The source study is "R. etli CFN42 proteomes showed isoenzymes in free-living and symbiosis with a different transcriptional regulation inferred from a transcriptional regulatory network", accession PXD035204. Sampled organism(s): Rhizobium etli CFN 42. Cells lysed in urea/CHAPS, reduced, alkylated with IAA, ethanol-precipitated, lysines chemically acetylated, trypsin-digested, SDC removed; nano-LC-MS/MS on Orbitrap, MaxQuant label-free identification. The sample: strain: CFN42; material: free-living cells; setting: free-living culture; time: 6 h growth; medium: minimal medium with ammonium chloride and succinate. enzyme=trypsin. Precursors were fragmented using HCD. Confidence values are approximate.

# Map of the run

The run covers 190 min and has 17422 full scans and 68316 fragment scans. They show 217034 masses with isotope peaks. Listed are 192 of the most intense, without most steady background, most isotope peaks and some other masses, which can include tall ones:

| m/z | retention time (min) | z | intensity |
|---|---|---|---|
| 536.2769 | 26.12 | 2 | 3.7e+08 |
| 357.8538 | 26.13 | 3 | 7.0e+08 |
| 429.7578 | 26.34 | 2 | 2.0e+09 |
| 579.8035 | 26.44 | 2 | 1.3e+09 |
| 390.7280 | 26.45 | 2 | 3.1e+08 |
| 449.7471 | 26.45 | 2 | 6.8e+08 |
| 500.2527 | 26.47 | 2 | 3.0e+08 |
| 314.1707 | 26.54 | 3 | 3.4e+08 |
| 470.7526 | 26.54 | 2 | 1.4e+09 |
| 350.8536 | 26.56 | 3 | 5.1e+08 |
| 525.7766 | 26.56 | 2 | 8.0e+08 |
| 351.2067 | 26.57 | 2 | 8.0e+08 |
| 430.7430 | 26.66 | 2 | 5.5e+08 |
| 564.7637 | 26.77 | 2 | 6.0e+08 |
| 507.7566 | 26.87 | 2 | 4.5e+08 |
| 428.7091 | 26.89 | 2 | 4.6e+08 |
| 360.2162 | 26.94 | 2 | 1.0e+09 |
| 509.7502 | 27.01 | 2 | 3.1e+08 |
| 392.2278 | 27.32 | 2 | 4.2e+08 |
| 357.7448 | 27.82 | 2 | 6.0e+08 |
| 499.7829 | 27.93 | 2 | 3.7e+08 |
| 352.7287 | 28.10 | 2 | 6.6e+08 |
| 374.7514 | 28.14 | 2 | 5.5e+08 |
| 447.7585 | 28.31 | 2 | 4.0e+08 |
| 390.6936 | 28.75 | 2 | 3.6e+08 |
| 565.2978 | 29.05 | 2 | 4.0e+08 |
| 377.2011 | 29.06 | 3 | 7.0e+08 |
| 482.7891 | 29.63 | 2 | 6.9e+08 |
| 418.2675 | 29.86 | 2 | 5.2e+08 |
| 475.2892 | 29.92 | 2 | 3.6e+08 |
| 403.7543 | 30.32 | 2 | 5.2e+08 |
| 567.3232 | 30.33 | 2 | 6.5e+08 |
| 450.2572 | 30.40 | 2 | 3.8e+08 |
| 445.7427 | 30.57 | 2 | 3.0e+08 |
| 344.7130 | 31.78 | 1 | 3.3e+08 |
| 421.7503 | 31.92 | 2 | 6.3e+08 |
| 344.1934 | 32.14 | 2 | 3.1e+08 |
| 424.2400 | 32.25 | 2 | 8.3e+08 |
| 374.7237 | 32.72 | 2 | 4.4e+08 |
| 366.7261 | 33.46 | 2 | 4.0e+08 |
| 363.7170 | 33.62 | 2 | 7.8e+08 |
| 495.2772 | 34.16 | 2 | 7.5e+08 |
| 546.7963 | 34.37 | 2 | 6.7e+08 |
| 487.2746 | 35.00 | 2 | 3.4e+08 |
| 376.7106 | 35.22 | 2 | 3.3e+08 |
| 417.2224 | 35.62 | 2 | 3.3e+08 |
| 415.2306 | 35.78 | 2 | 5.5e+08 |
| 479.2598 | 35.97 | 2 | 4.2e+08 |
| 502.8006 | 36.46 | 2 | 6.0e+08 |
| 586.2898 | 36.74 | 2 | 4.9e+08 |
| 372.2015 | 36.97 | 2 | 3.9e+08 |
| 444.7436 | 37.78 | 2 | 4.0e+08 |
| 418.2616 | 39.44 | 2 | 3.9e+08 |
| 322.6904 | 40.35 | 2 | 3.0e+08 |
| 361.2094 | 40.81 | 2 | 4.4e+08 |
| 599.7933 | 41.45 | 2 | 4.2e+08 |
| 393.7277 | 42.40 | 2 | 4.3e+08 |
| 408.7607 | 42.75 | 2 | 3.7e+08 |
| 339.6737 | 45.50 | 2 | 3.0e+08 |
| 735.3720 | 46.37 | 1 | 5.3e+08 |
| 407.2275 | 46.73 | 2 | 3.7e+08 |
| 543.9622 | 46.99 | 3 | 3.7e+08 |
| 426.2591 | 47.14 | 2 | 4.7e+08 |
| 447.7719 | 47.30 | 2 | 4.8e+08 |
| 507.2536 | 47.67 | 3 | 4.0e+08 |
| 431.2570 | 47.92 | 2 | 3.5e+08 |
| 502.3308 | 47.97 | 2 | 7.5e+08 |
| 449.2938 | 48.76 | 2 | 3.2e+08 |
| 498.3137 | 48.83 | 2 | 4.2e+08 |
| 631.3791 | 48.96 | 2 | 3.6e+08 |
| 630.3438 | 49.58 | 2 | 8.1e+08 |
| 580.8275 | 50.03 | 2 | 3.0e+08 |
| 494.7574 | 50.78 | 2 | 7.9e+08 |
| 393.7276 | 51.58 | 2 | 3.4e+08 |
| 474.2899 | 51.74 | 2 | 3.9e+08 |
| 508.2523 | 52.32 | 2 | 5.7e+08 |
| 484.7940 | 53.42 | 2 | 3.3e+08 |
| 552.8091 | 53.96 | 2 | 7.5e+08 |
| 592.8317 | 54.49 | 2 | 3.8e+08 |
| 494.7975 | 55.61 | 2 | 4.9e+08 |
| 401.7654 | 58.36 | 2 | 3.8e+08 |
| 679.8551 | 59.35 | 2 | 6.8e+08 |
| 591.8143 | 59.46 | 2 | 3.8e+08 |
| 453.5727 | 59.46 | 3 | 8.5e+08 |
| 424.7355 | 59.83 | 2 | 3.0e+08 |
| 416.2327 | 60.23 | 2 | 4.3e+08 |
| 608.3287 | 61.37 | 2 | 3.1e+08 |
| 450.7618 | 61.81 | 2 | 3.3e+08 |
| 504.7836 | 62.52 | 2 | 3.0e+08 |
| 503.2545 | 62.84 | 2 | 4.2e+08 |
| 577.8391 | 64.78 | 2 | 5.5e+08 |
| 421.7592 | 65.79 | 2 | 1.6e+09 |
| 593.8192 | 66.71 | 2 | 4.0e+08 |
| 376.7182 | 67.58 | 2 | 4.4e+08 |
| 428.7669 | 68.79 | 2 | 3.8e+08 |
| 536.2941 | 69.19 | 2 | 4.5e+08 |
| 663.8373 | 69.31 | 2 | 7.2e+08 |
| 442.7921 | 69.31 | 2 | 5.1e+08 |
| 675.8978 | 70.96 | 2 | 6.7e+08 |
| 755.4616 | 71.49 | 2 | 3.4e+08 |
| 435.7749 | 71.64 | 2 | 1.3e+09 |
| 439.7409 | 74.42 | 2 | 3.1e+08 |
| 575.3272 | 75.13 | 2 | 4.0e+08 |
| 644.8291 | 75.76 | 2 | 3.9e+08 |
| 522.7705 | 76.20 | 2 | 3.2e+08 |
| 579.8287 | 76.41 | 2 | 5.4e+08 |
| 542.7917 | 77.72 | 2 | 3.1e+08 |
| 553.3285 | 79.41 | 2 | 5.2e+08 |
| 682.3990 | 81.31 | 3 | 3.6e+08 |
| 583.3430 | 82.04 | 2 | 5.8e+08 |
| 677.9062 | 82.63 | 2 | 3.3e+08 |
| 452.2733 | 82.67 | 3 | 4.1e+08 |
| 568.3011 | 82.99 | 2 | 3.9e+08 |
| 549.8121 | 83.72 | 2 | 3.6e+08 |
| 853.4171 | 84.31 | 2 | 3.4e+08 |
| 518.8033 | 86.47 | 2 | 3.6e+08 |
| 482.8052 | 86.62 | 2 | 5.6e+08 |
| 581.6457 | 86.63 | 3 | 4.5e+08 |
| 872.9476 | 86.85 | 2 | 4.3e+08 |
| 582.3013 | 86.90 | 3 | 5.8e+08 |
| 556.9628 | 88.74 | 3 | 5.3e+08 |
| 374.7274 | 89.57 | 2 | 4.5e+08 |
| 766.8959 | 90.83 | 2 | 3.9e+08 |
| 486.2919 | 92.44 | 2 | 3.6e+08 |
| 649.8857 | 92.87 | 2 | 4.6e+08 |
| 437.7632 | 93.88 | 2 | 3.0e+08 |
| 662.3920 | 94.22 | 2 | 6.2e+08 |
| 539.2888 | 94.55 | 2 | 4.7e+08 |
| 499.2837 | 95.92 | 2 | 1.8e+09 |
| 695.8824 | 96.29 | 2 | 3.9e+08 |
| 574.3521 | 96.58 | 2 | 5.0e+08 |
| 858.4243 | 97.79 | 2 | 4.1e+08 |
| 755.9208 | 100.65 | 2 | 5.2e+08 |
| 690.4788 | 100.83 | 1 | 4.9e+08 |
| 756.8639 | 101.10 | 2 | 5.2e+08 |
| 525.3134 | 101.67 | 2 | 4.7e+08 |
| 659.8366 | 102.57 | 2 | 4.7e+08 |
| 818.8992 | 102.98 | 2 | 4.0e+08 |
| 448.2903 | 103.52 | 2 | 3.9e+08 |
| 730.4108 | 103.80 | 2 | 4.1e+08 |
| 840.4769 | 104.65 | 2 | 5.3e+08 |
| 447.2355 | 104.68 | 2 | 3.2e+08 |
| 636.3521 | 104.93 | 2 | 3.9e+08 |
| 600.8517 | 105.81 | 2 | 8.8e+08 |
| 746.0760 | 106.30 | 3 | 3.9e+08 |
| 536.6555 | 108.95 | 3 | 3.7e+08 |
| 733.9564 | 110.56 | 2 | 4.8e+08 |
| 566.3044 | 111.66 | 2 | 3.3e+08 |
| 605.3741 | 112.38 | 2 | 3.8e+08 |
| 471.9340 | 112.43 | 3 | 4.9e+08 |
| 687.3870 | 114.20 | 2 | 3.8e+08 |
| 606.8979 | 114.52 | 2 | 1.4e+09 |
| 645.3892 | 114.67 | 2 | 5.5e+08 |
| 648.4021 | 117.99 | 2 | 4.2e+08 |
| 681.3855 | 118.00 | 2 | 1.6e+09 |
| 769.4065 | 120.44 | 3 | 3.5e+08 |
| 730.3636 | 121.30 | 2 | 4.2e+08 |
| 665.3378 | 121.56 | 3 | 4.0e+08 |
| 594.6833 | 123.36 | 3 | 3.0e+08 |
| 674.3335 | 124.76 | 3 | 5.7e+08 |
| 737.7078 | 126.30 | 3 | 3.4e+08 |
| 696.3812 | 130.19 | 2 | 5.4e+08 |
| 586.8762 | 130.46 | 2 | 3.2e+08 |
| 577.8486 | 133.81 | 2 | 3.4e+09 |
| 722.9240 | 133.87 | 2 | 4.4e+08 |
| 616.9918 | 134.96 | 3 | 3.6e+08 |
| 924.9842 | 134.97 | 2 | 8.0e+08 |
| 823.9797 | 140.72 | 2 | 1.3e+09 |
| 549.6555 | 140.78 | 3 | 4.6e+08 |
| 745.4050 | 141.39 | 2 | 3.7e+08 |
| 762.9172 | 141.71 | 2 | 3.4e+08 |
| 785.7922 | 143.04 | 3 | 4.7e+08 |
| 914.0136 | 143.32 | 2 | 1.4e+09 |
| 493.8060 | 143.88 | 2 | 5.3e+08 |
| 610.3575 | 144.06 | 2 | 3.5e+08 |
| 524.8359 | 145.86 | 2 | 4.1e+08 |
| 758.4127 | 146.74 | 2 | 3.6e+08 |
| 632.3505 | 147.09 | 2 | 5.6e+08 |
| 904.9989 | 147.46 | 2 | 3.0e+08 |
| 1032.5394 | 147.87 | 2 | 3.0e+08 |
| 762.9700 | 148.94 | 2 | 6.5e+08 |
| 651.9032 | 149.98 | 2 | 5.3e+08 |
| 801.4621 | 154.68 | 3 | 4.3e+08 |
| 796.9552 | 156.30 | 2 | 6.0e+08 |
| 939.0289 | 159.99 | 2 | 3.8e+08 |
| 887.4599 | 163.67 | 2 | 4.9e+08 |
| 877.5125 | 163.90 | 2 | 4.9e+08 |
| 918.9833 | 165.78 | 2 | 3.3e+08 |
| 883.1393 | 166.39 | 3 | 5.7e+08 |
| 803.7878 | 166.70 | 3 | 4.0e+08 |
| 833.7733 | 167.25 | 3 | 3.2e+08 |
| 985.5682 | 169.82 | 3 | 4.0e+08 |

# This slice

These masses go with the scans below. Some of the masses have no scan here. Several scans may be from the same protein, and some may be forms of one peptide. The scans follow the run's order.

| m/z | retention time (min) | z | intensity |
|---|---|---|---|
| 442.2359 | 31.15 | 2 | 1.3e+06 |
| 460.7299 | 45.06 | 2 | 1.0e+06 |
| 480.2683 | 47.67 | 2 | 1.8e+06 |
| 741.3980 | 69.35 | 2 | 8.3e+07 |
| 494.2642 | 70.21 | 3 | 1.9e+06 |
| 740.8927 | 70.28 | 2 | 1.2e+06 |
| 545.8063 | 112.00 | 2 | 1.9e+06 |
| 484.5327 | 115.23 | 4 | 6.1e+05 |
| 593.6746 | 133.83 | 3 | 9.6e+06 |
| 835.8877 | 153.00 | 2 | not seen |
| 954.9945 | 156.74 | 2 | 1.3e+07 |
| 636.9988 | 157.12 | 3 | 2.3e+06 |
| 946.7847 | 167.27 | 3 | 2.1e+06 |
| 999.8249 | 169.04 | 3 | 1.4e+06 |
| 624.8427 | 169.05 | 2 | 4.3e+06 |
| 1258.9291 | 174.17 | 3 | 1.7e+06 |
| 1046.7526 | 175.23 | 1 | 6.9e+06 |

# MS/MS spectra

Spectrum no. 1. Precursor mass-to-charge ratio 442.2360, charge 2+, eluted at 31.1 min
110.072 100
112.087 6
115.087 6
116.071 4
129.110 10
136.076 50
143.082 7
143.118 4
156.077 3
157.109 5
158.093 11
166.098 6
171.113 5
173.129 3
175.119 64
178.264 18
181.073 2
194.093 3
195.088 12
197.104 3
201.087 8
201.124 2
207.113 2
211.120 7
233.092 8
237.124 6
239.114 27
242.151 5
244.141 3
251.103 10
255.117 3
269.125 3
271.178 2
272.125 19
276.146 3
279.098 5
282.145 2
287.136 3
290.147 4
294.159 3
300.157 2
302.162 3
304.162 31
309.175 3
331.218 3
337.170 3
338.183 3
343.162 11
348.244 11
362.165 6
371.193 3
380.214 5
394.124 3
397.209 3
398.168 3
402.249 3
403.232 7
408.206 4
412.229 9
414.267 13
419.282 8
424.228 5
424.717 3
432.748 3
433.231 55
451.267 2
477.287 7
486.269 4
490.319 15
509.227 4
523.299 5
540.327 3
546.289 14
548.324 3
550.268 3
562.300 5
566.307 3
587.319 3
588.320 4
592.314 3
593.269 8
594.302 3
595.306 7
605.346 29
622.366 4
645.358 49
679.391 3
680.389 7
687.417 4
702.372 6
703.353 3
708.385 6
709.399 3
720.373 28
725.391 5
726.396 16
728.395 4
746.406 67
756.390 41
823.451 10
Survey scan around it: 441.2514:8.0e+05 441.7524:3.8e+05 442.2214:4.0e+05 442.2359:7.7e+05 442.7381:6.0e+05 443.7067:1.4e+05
Best hit: HTVLEER, very strong
Source protein: Hypothetical conserved protein (RHE_PE00442, Q2JZX7)
Fragment assignments:
110.072 imm H
112.087 imm R-NH3
157.109 y1-H2O+
158.093 y1-NH3+
173.129 int(TV-CO)
175.119 y1+
201.124 int(TV)
211.120 a2+
239.114 b2+
287.136 y2-NH3+
304.162 y2+
338.183 b3+
433.231 p-H2O++
451.267 b4+
546.289 y4+
562.300 b5-H2O+
645.358 y5+
728.395 y6-H2O+
746.406 y6+

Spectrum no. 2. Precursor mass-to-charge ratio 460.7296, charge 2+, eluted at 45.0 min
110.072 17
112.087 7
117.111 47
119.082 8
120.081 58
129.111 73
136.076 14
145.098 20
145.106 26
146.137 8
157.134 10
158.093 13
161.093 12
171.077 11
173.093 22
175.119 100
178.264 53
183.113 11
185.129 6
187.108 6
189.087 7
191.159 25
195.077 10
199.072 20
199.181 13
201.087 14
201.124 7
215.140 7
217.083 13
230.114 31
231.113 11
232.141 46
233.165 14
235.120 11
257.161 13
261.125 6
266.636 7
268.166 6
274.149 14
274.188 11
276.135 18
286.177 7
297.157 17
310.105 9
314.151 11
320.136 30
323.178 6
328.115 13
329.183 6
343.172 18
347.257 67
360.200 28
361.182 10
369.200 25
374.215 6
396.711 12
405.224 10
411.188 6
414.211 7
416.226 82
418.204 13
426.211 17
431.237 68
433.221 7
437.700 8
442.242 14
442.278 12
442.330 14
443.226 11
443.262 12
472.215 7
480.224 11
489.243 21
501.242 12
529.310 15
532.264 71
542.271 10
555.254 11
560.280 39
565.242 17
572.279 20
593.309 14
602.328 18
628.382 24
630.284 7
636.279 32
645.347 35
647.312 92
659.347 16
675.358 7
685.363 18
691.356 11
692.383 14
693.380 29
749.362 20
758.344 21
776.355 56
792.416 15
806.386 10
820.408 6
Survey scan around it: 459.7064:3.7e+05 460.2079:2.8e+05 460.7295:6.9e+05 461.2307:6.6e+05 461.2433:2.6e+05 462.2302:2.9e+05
Best hit: unassigned

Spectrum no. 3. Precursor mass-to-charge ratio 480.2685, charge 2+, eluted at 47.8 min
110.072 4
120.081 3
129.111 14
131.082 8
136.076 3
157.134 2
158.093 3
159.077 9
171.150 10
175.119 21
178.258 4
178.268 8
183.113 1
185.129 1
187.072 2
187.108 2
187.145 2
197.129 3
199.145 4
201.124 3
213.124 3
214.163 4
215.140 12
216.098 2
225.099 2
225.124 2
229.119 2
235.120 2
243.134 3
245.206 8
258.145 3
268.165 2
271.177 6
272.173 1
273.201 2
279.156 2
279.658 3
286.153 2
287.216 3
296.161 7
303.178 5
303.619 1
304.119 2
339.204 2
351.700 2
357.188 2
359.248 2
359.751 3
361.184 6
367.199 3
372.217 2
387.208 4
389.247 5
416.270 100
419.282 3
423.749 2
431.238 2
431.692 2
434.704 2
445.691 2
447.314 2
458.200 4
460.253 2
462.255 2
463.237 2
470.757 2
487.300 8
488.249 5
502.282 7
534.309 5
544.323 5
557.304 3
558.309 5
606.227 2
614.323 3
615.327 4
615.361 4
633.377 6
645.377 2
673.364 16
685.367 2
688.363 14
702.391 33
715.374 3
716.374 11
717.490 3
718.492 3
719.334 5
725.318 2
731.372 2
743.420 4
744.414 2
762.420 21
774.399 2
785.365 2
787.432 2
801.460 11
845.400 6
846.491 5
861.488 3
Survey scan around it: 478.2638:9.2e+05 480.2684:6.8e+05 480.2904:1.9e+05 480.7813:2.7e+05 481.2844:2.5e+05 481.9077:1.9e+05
Best hit: SAVSQALQR, strong
Source protein: HTH-type transcriptional regulator TtuA (RHE_CH00291, Q2KDH3)
Fragment assignments:
131.082 a2+
158.093 y1-NH3+
159.077 b2+
175.119 y1+
258.145 b3+
286.153 y2-NH3+
303.178 y2+
351.700 y6++
487.300 y4+
615.361 y5+
685.367 y6-NH3+
702.391 y6+
801.460 y7+

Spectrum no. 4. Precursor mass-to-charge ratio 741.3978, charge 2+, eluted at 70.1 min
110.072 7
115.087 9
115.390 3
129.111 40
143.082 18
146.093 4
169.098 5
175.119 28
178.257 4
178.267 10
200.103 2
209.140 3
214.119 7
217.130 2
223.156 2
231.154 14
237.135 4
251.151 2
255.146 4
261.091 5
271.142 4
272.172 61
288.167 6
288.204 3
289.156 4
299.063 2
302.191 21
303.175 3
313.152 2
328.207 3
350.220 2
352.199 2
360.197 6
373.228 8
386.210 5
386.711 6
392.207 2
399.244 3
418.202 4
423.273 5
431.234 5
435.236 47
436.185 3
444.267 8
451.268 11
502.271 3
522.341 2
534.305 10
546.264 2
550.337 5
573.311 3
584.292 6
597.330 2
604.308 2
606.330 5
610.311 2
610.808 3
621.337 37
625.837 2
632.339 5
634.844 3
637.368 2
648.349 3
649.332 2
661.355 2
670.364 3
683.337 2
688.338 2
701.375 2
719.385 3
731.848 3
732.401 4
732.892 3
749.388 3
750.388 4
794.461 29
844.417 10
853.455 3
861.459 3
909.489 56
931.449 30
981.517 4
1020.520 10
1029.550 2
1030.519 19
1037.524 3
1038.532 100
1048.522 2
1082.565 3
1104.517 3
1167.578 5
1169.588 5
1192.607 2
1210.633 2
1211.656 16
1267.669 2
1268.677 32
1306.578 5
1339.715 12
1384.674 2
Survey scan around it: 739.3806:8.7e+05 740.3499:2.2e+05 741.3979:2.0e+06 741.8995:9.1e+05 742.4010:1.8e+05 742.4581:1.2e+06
Best hit: VTLHVSPDNETIR with an M+1 precursor, moderate
Source protein: Cellobiosyl-diphosphoprenyl alpha-mannosyltransferase protein (aceC, Q2K2Z2), if the peptide is right
Fragment assignments:
110.072 imm H
175.119 y1+
288.204 y2+
423.273 a4+
451.268 b4+
522.341 a5+
550.337 b5+
584.292 y10++
632.339 y5+
637.368 b6+
844.417 y7+
931.449 y8+
1030.519 y9+
1167.578 y10+

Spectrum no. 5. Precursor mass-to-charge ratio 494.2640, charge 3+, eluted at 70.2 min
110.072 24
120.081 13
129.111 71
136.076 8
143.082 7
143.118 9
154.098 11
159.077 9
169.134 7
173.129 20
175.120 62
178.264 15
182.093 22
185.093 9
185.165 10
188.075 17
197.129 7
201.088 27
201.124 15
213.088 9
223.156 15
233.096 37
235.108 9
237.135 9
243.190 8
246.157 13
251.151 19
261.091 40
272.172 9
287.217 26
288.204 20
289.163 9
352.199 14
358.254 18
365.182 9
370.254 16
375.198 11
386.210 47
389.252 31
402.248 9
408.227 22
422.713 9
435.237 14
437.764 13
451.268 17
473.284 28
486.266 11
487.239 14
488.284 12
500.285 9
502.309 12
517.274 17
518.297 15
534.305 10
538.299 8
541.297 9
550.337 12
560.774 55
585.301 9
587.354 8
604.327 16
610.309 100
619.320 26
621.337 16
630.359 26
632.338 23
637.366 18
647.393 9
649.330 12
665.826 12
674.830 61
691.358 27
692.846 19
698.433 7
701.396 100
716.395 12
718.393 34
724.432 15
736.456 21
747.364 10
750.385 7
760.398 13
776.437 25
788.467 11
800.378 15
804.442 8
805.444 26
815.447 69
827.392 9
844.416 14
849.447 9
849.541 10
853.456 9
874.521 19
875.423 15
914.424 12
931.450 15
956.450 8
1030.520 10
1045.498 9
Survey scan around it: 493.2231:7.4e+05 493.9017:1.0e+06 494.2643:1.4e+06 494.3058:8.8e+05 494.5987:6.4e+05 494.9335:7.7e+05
Best hit: VTLHVSPDNETIR, very strong
Source protein: Cellobiosyl-diphosphoprenyl alpha-mannosyltransferase protein (aceC, Q2K2Z2)
Fragment assignments:
110.072 imm H
173.129 a2+
175.120 y1+
201.124 b2+
288.204 y2+
352.199 int(TLH)
365.182 y6-H2O++
389.252 y3+
422.713 y7++
451.268 b4+
500.285 y4-H2O+
518.297 y4+
550.337 b5+
632.338 y5+
637.366 b6+
691.358 y12++
747.364 y6+
827.392 y7-NH3+
844.416 y7+
849.447 b8+
914.424 y8-NH3+
931.450 y8+
1030.520 y9+

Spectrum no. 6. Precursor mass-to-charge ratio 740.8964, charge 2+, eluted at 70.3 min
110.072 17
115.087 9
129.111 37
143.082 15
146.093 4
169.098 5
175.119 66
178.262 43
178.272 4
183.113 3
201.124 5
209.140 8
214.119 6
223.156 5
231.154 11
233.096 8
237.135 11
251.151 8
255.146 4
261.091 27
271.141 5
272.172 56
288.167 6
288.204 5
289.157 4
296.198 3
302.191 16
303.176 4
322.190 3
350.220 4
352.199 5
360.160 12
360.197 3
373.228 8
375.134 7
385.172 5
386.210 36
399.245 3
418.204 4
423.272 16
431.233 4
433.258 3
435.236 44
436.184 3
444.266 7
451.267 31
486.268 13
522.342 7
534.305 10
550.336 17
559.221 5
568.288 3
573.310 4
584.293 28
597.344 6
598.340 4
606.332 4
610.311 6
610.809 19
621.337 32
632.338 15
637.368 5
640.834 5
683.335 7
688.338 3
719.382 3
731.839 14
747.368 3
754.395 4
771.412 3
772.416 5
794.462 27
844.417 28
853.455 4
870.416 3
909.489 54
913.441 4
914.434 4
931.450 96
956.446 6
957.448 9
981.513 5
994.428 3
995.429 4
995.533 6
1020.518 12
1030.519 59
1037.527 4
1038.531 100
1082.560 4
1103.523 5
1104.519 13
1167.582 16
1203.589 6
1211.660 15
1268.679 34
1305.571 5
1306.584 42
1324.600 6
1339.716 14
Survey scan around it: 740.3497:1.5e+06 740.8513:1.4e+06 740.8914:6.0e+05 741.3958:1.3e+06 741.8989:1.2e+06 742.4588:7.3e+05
Same neutral mass as scan 5, at another charge and at about the same time. Recurring here: scan 5's b6+, y1+, y2+, y5+, y6+, y7+, y8+ and y9+.
Best hit: VTLHVSPDNETIR, strong
Source protein: Cellobiosyl-diphosphoprenyl alpha-mannosyltransferase protein (aceC, Q2K2Z2)
Fragment assignments:
110.072 imm H
175.119 y1+
183.113 b2-H2O+
201.124 b2+
288.204 y2+
296.198 b3-H2O+
350.220 int(LHV)
352.199 int(TLH)
423.272 a4+
433.258 b4-H2O+
451.267 b4+
522.342 a5+
550.336 b5+
584.293 y10++
632.338 y5+
637.368 b6+
640.834 y11++
747.368 y6+
844.417 y7+
913.441 y8-H2O+
931.450 y8+
1030.519 y9+
1167.582 y10+

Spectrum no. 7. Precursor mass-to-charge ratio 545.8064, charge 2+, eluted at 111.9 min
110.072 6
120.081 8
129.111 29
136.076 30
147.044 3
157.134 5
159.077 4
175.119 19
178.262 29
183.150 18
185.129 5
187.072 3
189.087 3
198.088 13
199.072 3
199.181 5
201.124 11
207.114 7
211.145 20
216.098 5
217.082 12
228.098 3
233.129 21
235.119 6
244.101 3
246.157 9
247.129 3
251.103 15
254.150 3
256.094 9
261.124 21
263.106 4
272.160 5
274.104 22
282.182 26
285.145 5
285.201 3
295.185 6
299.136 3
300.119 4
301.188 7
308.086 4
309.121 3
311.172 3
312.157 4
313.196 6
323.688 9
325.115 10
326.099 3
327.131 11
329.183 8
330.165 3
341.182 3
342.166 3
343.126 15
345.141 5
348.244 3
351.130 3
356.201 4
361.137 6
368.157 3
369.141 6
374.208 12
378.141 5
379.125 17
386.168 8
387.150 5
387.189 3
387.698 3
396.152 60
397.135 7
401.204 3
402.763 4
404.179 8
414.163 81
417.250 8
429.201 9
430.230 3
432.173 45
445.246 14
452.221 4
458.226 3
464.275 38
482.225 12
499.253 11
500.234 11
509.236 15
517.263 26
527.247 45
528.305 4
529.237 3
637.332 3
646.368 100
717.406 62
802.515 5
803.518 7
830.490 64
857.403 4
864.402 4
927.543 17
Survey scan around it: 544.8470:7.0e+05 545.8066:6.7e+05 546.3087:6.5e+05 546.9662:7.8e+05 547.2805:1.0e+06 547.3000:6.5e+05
Best hit: YPLAPQVFR, very strong
Source protein: Cellobiosyl-diphosphoprenyl alpha-mannosyltransferase protein (aceC, Q2K2Z2)
Fragment assignments:
120.081 imm F
136.076 imm Y
175.119 y1+
233.129 a2+
261.124 b2+
282.182 int(PLA)
323.688 y5++
356.201 b3-H2O+
374.208 b3+
417.250 a4+
445.246 b4+
464.275 y8++
646.368 y5+
717.406 y6+
830.490 y7+
927.543 y8+

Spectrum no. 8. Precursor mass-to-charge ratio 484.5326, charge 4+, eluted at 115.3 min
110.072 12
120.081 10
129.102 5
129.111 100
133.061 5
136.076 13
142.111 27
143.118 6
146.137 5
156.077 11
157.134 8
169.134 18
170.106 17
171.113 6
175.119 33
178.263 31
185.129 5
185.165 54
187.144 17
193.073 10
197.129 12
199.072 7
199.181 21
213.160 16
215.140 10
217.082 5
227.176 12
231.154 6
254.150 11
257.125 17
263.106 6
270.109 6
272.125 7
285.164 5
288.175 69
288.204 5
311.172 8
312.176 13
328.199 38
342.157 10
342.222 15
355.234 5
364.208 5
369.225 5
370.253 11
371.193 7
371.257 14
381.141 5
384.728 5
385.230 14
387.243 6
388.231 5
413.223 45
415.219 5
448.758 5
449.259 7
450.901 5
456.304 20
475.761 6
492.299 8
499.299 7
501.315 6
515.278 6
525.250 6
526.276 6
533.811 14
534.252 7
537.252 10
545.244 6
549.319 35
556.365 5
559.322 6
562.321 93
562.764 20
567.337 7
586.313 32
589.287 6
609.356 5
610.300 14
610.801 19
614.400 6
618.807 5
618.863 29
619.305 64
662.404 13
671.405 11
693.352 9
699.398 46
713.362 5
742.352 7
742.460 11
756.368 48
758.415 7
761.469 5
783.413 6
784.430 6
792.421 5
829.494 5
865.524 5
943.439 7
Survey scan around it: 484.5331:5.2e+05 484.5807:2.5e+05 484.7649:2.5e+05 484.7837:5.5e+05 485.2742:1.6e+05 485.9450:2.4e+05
Best hit: RLGMGALLGVAQGSVRPPR, very strong
Source protein: Probable cytosol aminopeptidase (pepA, Q2KA77)
Fragment assignments:
175.119 y1+
369.225 y3+
384.728 y7++
448.758 y8++
475.761 y9-NH3++
515.278 b5+
533.811 y10++
562.321 y11++
586.313 b6+
618.863 y12++
671.405 a7+
699.398 b7+

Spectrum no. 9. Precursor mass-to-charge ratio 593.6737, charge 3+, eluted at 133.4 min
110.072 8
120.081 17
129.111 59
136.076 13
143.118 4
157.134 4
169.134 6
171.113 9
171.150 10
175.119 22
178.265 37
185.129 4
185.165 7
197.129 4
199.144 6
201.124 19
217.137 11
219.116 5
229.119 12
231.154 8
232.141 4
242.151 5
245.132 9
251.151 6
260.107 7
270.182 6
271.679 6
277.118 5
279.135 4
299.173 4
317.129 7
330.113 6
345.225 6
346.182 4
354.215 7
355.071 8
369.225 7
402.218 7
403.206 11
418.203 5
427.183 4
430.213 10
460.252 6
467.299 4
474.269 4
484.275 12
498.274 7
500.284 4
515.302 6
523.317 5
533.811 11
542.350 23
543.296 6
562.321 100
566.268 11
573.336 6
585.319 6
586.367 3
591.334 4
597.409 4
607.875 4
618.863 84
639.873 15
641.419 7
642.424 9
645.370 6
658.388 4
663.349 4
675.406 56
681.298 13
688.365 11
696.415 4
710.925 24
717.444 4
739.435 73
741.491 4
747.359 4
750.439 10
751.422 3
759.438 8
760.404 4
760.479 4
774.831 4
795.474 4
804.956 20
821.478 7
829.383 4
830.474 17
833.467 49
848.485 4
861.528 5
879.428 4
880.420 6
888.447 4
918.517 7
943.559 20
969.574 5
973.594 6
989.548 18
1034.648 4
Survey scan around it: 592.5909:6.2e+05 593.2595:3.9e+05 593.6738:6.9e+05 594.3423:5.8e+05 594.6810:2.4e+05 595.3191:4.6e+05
Relative to scan 8, the neutral mass is about 156.10 Da lighter. The peaks in common include that scan's y1+, y3+, y10++, y11++ and y12++. Shifted by that mass: scan 8's b6+ to 430.213 (b5+ here), b7+ to 543.296 (b6+ here).
Best hit: LGMGALLGVAQGSVRPPR, very strong
Source protein: Probable cytosol aminopeptidase (pepA, Q2KA77)
Fragment assignments:
143.118 a2+
157.134 int(AL-CO)
171.113 b2+
175.119 y1+
185.129 int(AL)
242.151 int(GAL)
260.107 int(MGA)
270.182 int(LGV)
299.173 int(VAQ)
317.129 int(GMGA)
369.225 y3+
402.218 a5+
430.213 b5+
484.275 y9++
515.302 a6+
533.811 y10++
543.296 b6+
562.321 y11++
618.863 y12++
675.406 y13++
710.925 y14++
739.435 y15++
750.439 y7-H2O+
751.422 y7-NH3+
804.956 y16++
833.467 y17++

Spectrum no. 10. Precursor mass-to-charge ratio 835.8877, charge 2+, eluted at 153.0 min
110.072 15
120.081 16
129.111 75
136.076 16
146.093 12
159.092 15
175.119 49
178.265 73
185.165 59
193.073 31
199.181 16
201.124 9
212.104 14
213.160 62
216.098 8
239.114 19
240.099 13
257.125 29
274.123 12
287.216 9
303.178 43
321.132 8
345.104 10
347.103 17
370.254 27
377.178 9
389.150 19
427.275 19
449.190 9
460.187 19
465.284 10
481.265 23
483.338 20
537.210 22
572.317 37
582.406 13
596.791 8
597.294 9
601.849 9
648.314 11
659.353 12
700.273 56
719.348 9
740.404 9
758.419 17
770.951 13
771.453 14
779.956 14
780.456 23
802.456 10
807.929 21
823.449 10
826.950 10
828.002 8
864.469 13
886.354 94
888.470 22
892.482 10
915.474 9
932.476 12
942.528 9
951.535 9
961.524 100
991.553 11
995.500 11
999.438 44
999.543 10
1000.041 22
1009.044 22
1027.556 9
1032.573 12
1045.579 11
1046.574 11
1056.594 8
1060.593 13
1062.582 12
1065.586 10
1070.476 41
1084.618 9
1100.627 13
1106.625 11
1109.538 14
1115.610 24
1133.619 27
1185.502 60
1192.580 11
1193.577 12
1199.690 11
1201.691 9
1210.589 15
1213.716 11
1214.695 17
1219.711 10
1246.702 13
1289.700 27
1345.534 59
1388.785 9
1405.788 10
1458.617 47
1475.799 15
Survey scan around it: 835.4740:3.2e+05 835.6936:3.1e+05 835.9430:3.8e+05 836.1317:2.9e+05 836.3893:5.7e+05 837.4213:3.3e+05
Best hit: LVLC[Carbamidomethyl]DALWYC[Carbamidomethyl]SDR, very strong
Source protein: Probable cytosol aminopeptidase (pepA, Q2KA77)
Fragment assignments:
136.076 imm Y
159.092 imm W
175.119 y1+
185.165 a2+
213.160 b2+
347.103 int(C[Carbamidomethyl]DA)
377.178 y3+
389.150 int(LC[Carbamidomethyl]D)
460.187 int(LC[Carbamidomethyl]DA)
537.210 y4+
700.273 y5+
886.354 y6+
999.438 y7+
1070.476 y8+
1185.502 y9+
1345.534 y10+
1458.617 y11+

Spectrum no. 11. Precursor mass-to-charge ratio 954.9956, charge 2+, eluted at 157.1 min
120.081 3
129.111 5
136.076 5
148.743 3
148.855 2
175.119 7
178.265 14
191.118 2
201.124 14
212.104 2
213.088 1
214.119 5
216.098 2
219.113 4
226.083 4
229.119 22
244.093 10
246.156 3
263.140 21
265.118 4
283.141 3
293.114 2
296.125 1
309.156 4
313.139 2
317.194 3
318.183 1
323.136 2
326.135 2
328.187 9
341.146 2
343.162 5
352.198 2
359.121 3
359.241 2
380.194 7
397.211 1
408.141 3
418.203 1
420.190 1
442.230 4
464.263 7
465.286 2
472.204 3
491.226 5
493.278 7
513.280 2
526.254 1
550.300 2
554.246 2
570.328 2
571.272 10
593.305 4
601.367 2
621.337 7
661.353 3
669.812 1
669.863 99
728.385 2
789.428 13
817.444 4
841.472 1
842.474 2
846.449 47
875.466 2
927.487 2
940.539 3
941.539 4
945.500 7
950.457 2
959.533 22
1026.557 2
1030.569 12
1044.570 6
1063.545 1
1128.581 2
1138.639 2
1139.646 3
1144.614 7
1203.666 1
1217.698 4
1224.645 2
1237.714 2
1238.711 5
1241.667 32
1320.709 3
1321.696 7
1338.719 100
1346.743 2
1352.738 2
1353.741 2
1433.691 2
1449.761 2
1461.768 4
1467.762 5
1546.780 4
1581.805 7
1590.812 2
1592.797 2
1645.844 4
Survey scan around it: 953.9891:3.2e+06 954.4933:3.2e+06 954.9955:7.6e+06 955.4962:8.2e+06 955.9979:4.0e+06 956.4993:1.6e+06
Best hit: DLVNEPPNALGPVEFAAR, very strong
Source protein: Probable cytosol aminopeptidase (pepA, Q2KA77)
Fragment assignments:
120.081 imm F
175.119 y1+
191.118 int(FA-CO)
201.124 a2+
212.104 int(PN)
214.119 int(VN)
216.098 int(NE-CO)
219.113 int(FA)
226.083 int(NE-H2O)
229.119 b2+
244.093 int(NE)
246.156 y2+
283.141 int(PNA)
309.156 int(PPN)
317.194 y3+
323.136 int(NEP-H2O)
328.187 b3+
341.146 int(NEP)
343.162 int(VNE)
380.194 int(PPNA)
442.230 b4+
464.263 y4+
493.278 int(PPNAL)
550.300 int(PPNALG)
554.246 b5-NH3+
571.272 b5+
593.305 y5+
621.337 y12++
661.353 y13-NH3++
669.863 y13++
789.428 y7+
846.449 y8+
950.457 b9+
959.533 y9+
1030.569 y10+
1063.545 b10+
1144.614 y11+
1224.645 y12-NH3+
1241.667 y12+
1320.709 y13-H2O+
1321.696 y13-NH3+
1338.719 y13+
1449.761 y14-H2O+
1467.762 y14+
1581.805 y15+
1592.797 b15+

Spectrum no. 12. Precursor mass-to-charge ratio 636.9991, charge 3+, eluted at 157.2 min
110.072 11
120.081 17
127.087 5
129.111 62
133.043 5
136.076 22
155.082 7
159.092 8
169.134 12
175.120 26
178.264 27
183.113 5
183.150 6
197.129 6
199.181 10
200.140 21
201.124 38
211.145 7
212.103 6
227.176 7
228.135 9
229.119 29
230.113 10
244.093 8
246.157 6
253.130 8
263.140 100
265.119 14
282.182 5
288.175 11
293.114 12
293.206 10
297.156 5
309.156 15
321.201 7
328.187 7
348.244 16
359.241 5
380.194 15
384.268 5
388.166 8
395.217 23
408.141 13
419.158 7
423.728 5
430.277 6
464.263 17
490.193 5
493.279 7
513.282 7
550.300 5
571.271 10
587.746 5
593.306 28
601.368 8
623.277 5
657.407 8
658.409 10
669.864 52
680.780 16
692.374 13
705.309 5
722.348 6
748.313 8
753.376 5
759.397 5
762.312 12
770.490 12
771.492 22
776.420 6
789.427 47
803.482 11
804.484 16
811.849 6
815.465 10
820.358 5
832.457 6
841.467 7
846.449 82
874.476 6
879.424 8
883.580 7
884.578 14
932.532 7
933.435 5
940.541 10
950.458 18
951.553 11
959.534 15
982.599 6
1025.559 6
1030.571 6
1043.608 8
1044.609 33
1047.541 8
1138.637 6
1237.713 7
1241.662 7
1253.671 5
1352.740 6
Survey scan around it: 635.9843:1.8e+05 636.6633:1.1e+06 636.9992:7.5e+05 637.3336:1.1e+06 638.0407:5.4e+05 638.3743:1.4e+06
The same neutral mass as scan 11, at another charge and at about the same time. Shared peaks include that scan's y4+, y5+, y7+, y8+, y9+, y10+, y12+ and y13++.
Best hit: DLVNEPPNALGPVEFAAR, very strong
Source protein: Probable cytosol aminopeptidase (pepA, Q2KA77)
Fragment assignments:
120.081 imm F
175.120 y1+
201.124 a2+
229.119 b2+
246.157 y2+
297.156 y5++
309.156 int(PPN)
328.187 b3+
380.194 int(PPNA)
395.217 y7++
423.728 y8++
464.263 y4+
493.279 int(PPNAL)
550.300 int(PPNALG)
571.271 b5+
593.306 y5+
669.864 y13++
692.374 y6+
789.427 y7+
846.449 y8+
879.424 b8+
933.435 b9-NH3+
950.458 b9+
959.534 y9+
1030.571 y10+
1241.662 y12+

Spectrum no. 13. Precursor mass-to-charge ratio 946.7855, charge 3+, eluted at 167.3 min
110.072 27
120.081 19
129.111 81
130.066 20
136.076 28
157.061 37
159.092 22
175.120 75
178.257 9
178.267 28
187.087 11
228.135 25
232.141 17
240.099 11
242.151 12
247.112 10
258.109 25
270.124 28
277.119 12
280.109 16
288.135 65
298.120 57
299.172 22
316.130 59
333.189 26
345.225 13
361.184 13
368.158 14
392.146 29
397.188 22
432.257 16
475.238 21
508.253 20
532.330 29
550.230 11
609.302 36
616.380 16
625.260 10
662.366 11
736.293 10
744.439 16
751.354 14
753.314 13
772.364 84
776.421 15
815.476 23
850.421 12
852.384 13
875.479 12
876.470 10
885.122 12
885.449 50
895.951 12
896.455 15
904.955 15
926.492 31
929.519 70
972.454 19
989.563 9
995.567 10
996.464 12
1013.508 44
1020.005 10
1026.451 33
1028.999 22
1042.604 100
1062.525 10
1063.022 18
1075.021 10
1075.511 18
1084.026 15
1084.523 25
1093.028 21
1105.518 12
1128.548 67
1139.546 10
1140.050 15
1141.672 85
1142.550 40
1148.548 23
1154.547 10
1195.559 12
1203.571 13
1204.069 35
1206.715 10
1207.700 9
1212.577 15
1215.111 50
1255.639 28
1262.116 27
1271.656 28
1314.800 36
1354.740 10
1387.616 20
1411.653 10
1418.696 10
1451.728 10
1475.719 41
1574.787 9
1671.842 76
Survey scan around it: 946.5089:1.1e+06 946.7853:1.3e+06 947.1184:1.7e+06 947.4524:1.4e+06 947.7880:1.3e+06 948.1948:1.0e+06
Best hit: EWVQEQTEHPVGYLEQLYTFADR, very strong
Source protein: Hypothetical conserved protein (RHE_PE00442, Q2JZX7)
Fragment assignments:
110.072 imm H
120.081 imm F
136.076 imm Y
159.092 imm W
175.120 y1+
228.135 int(VQ)
240.099 int(QE-H2O)
242.151 int(QL)
258.109 int(QE)
288.135 a2+
298.120 b2-H2O+
316.130 b2+
361.184 y3+
368.158 int(TEH)
397.188 b3-H2O+
508.253 y4+
609.302 y5+
772.364 y6+
885.449 y7+
895.951 y15-H2O++
896.455 y15-H2O++ M+1
904.955 y15++
1013.508 y8+
1020.005 y17++
1075.021 y18-H2O++
1075.511 y18-NH3++
1084.026 y18++
1084.523 y18++ M+1
1139.546 y19-H2O++
1140.050 y19-H2O++ M+1
1142.550 y9+
1148.548 y19++
1203.571 y20-H2O++
1204.069 y20-NH3++
1212.577 y20++
1255.639 y10+
1262.116 y21++
1418.696 y11+
1475.719 y12+
1574.787 y13+
1671.842 y14+

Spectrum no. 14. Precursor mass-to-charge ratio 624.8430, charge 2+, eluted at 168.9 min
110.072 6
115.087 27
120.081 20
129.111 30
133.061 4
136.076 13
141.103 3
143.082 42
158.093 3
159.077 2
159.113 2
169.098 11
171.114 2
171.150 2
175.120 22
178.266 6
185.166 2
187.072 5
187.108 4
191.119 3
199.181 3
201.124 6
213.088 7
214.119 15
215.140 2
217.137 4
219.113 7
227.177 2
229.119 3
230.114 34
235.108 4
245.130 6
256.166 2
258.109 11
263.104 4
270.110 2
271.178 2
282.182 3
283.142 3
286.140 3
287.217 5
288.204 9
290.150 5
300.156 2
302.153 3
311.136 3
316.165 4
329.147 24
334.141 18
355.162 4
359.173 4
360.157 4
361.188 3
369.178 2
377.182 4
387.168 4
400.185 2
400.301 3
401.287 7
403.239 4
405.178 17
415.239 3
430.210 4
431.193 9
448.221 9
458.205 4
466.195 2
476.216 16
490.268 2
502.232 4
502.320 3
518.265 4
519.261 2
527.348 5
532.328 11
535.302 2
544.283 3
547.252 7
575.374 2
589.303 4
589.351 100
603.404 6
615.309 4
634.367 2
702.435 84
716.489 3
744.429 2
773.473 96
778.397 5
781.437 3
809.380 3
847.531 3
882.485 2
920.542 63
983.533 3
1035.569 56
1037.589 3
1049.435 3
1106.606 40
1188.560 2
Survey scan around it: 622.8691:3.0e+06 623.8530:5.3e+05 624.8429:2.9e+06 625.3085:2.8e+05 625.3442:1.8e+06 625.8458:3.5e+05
Best hit: AAADFALGMLLR, very strong
Source protein: Probable cytosol aminopeptidase (pepA, Q2KA77)
Fragment assignments:
115.087 a2+
120.081 imm F
143.082 b2+
158.093 y1-NH3+
159.077 int(AD-CO)
171.114 int(LG)
175.120 y1+
187.072 int(AD)
191.119 int(FA-CO)
199.181 int(LL-CO)
214.119 b3+
219.113 int(FA)
227.177 int(LL)
235.108 int(DF-CO)
258.109 int(AAD)
263.104 int(DF)
271.178 y2-NH3+
288.204 y2+
302.153 int(LGM)
311.136 b4-H2O+
329.147 b4+
334.141 int(ADF)
401.287 y3+
405.178 int(AADF)
415.239 int(LGML)
448.221 a5+
458.205 b5-H2O+
476.216 b5+
519.261 a6+
532.328 y4+
547.252 b6+
589.351 y5+
702.435 y6+
773.473 y7+
920.542 y8+
1035.569 y9+
1106.606 y10+

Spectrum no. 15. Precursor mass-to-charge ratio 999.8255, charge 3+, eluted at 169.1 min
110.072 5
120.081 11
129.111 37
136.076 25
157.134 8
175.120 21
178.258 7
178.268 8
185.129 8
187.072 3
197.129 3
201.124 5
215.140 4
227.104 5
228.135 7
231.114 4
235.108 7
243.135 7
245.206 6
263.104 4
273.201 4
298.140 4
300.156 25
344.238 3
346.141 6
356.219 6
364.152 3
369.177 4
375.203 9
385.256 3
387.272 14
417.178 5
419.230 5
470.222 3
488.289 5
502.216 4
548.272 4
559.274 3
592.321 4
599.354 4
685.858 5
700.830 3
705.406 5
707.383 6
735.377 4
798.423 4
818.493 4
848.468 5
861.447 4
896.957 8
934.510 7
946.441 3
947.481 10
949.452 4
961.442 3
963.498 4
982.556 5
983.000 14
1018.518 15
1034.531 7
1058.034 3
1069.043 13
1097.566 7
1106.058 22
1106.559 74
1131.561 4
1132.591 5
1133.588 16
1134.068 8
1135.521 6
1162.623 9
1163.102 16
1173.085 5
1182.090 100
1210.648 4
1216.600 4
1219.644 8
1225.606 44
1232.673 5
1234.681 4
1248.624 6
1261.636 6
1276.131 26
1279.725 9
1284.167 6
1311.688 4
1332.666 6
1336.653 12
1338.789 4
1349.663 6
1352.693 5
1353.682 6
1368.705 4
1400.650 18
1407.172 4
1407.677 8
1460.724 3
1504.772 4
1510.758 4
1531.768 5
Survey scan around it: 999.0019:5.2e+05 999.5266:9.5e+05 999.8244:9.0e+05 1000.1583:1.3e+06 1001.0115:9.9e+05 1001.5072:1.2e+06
Best hit: LADFTSPETAATAMESAYGSLAGRPDVLR, very strong
Source protein: Cellobiosyl-diphosphoprenyl alpha-mannosyltransferase protein (aceC, Q2K2Z2)
Fragment assignments:
120.081 imm F
136.076 imm Y
157.134 a2+
175.120 y1+
185.129 b2+
187.072 int(AD)
201.124 int(SL)
227.104 int(PE)
235.108 int(AY)
263.104 int(DF)
300.156 b3+
346.141 int(DFT-H2O)
364.152 int(DFT)
387.272 y3+
548.272 b5+
599.354 y5+
896.957 y17++
947.481 y18++
983.000 y19++
1018.518 y20++
1069.043 y21++
1173.085 y23-H2O++
1182.090 y23++
1216.600 y24-H2O++
1225.606 y24++
1276.131 y25++
1349.663 y26++
1407.172 y27++
1407.677 y27++ M+1
Probably co-isolated: IVHLGAGGITESDISLAEASNAAIIGFNVR, 3+, precursor 999.20. Ions: y5+ 592.321, b8+ 705.406, b9+ 818.493, y12+ 1232.673

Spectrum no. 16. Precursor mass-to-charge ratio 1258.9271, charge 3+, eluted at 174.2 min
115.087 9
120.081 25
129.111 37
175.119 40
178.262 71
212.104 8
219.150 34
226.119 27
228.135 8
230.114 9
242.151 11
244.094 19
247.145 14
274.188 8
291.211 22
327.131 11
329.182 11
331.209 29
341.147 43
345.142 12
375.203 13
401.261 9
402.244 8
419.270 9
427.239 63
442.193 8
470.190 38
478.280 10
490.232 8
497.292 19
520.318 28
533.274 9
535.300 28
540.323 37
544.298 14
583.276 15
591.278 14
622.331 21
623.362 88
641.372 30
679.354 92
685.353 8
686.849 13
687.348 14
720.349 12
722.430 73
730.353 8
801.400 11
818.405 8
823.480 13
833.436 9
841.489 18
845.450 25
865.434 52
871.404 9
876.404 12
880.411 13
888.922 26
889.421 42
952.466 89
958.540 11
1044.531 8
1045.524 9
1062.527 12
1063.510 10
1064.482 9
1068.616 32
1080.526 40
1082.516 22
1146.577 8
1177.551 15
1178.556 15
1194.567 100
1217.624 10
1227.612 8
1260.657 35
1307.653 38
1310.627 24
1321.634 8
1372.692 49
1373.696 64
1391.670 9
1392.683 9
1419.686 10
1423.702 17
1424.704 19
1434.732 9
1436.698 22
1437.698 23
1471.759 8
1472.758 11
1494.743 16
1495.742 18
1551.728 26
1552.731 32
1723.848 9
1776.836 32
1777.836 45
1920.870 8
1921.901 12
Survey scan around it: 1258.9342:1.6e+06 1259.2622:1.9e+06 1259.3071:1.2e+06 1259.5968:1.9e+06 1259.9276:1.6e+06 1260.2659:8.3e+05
Best hit: FVQDTPWAHLDIAGTAMGSPQDEINQSWGSGFGVR, very strong
Source protein: Probable cytosol aminopeptidase (pepA, Q2KA77)
Fragment assignments:
120.081 imm F
175.119 y1+
212.104 int(AGT-H2O)
219.150 a2+
226.119 int(PQ)
228.135 int(VQ)
230.114 int(AGT)
242.151 int(IAG)
244.094 int(QD)
247.145 b2+
274.188 y2+
327.131 int(QDT-H2O)
331.209 y3+
341.147 int(PQD)
345.142 int(QDT)
375.203 b3+
442.193 int(QDTP)
470.190 int(PQDE)
478.280 y4+
490.232 b4+
535.300 y5+
583.276 int(PQDEI)
591.278 b5+
622.331 y6+
679.354 y7+
720.349 int(PWAHLD)
865.434 y8+
880.411 y16-NH3++
888.922 y16++
889.421 y16++ M+1
952.466 y9+
1080.526 y10+
1082.516 b9+
1177.551 y11-NH3+
1178.556 b10-NH3+
1194.567 y11+
1307.653 y12+
1310.627 b11+
1423.702 b12+
1424.704 b12+ M+1
1436.698 y13+
1437.698 y13+ M+1
1494.743 b13+
1495.742 b13+ M+1
1723.848 b16+
1776.836 y16+
1777.836 y16+ M+1

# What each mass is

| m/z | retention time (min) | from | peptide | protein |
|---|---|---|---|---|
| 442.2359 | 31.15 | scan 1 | HTVLEER | Hypothetical conserved protein (Q2JZX7) |
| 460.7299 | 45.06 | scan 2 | unknown | - |
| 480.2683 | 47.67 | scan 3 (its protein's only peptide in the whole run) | SAVSQALQR | HTH-type transcriptional regulator TtuA (Q2KDH3) (rests on one peptide) |
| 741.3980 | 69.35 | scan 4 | VTLHVSPDNETIR with an M+1 precursor (uncertain) | aceC, if the peptide is right |
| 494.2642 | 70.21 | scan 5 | VTLHVSPDNETIR | aceC |
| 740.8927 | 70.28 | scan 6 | VTLHVSPDNETIR | aceC |
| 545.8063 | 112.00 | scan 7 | YPLAPQVFR | aceC |
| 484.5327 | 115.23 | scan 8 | RLGMGALLGVAQGSVRPPR | pepA |
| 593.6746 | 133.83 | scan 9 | LGMGALLGVAQGSVRPPR | pepA |
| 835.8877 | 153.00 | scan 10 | LVLC[Carbamidomethyl]DALWYC[Carbamidomethyl]SDR | pepA |
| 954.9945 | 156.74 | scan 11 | DLVNEPPNALGPVEFAAR | pepA |
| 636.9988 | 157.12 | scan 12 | DLVNEPPNALGPVEFAAR | pepA |
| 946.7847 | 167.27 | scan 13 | EWVQEQTEHPVGYLEQLYTFADR | Hypothetical conserved protein (Q2JZX7) |
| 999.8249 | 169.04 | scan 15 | LADFTSPETAATAMESAYGSLAGRPDVLR | aceC |
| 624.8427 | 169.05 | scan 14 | AAADFALGMLLR | pepA |
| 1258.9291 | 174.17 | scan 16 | FVQDTPWAHLDIAGTAMGSPQDEINQSWGSGFGVR | pepA |
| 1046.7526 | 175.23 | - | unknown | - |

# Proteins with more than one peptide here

- Scans 1 and 13: 2 peptides of Hypothetical conserved protein (RHE_PE00442, Q2JZX7). These scans cover residues 27-49 and 256-262 of its 274 residues.
- Scans 5, 6, 7 and 15: 3 peptides of Cellobiosyl-diphosphoprenyl alpha-mannosyltransferase protein (aceC, Q2K2Z2). These scans cover residues 91-99, 266-278 and 330-358 of its 392 residues. Scan 4 may belong here too.
- Scans 8, 9, 10, 11, 12, 14 and 16: 6 peptides of Probable cytosol aminopeptidase (pepA, Q2KA77). These scans cover residues 121-132, 185-202, 223-241, 349-361 and 450-484 of its 497 residues.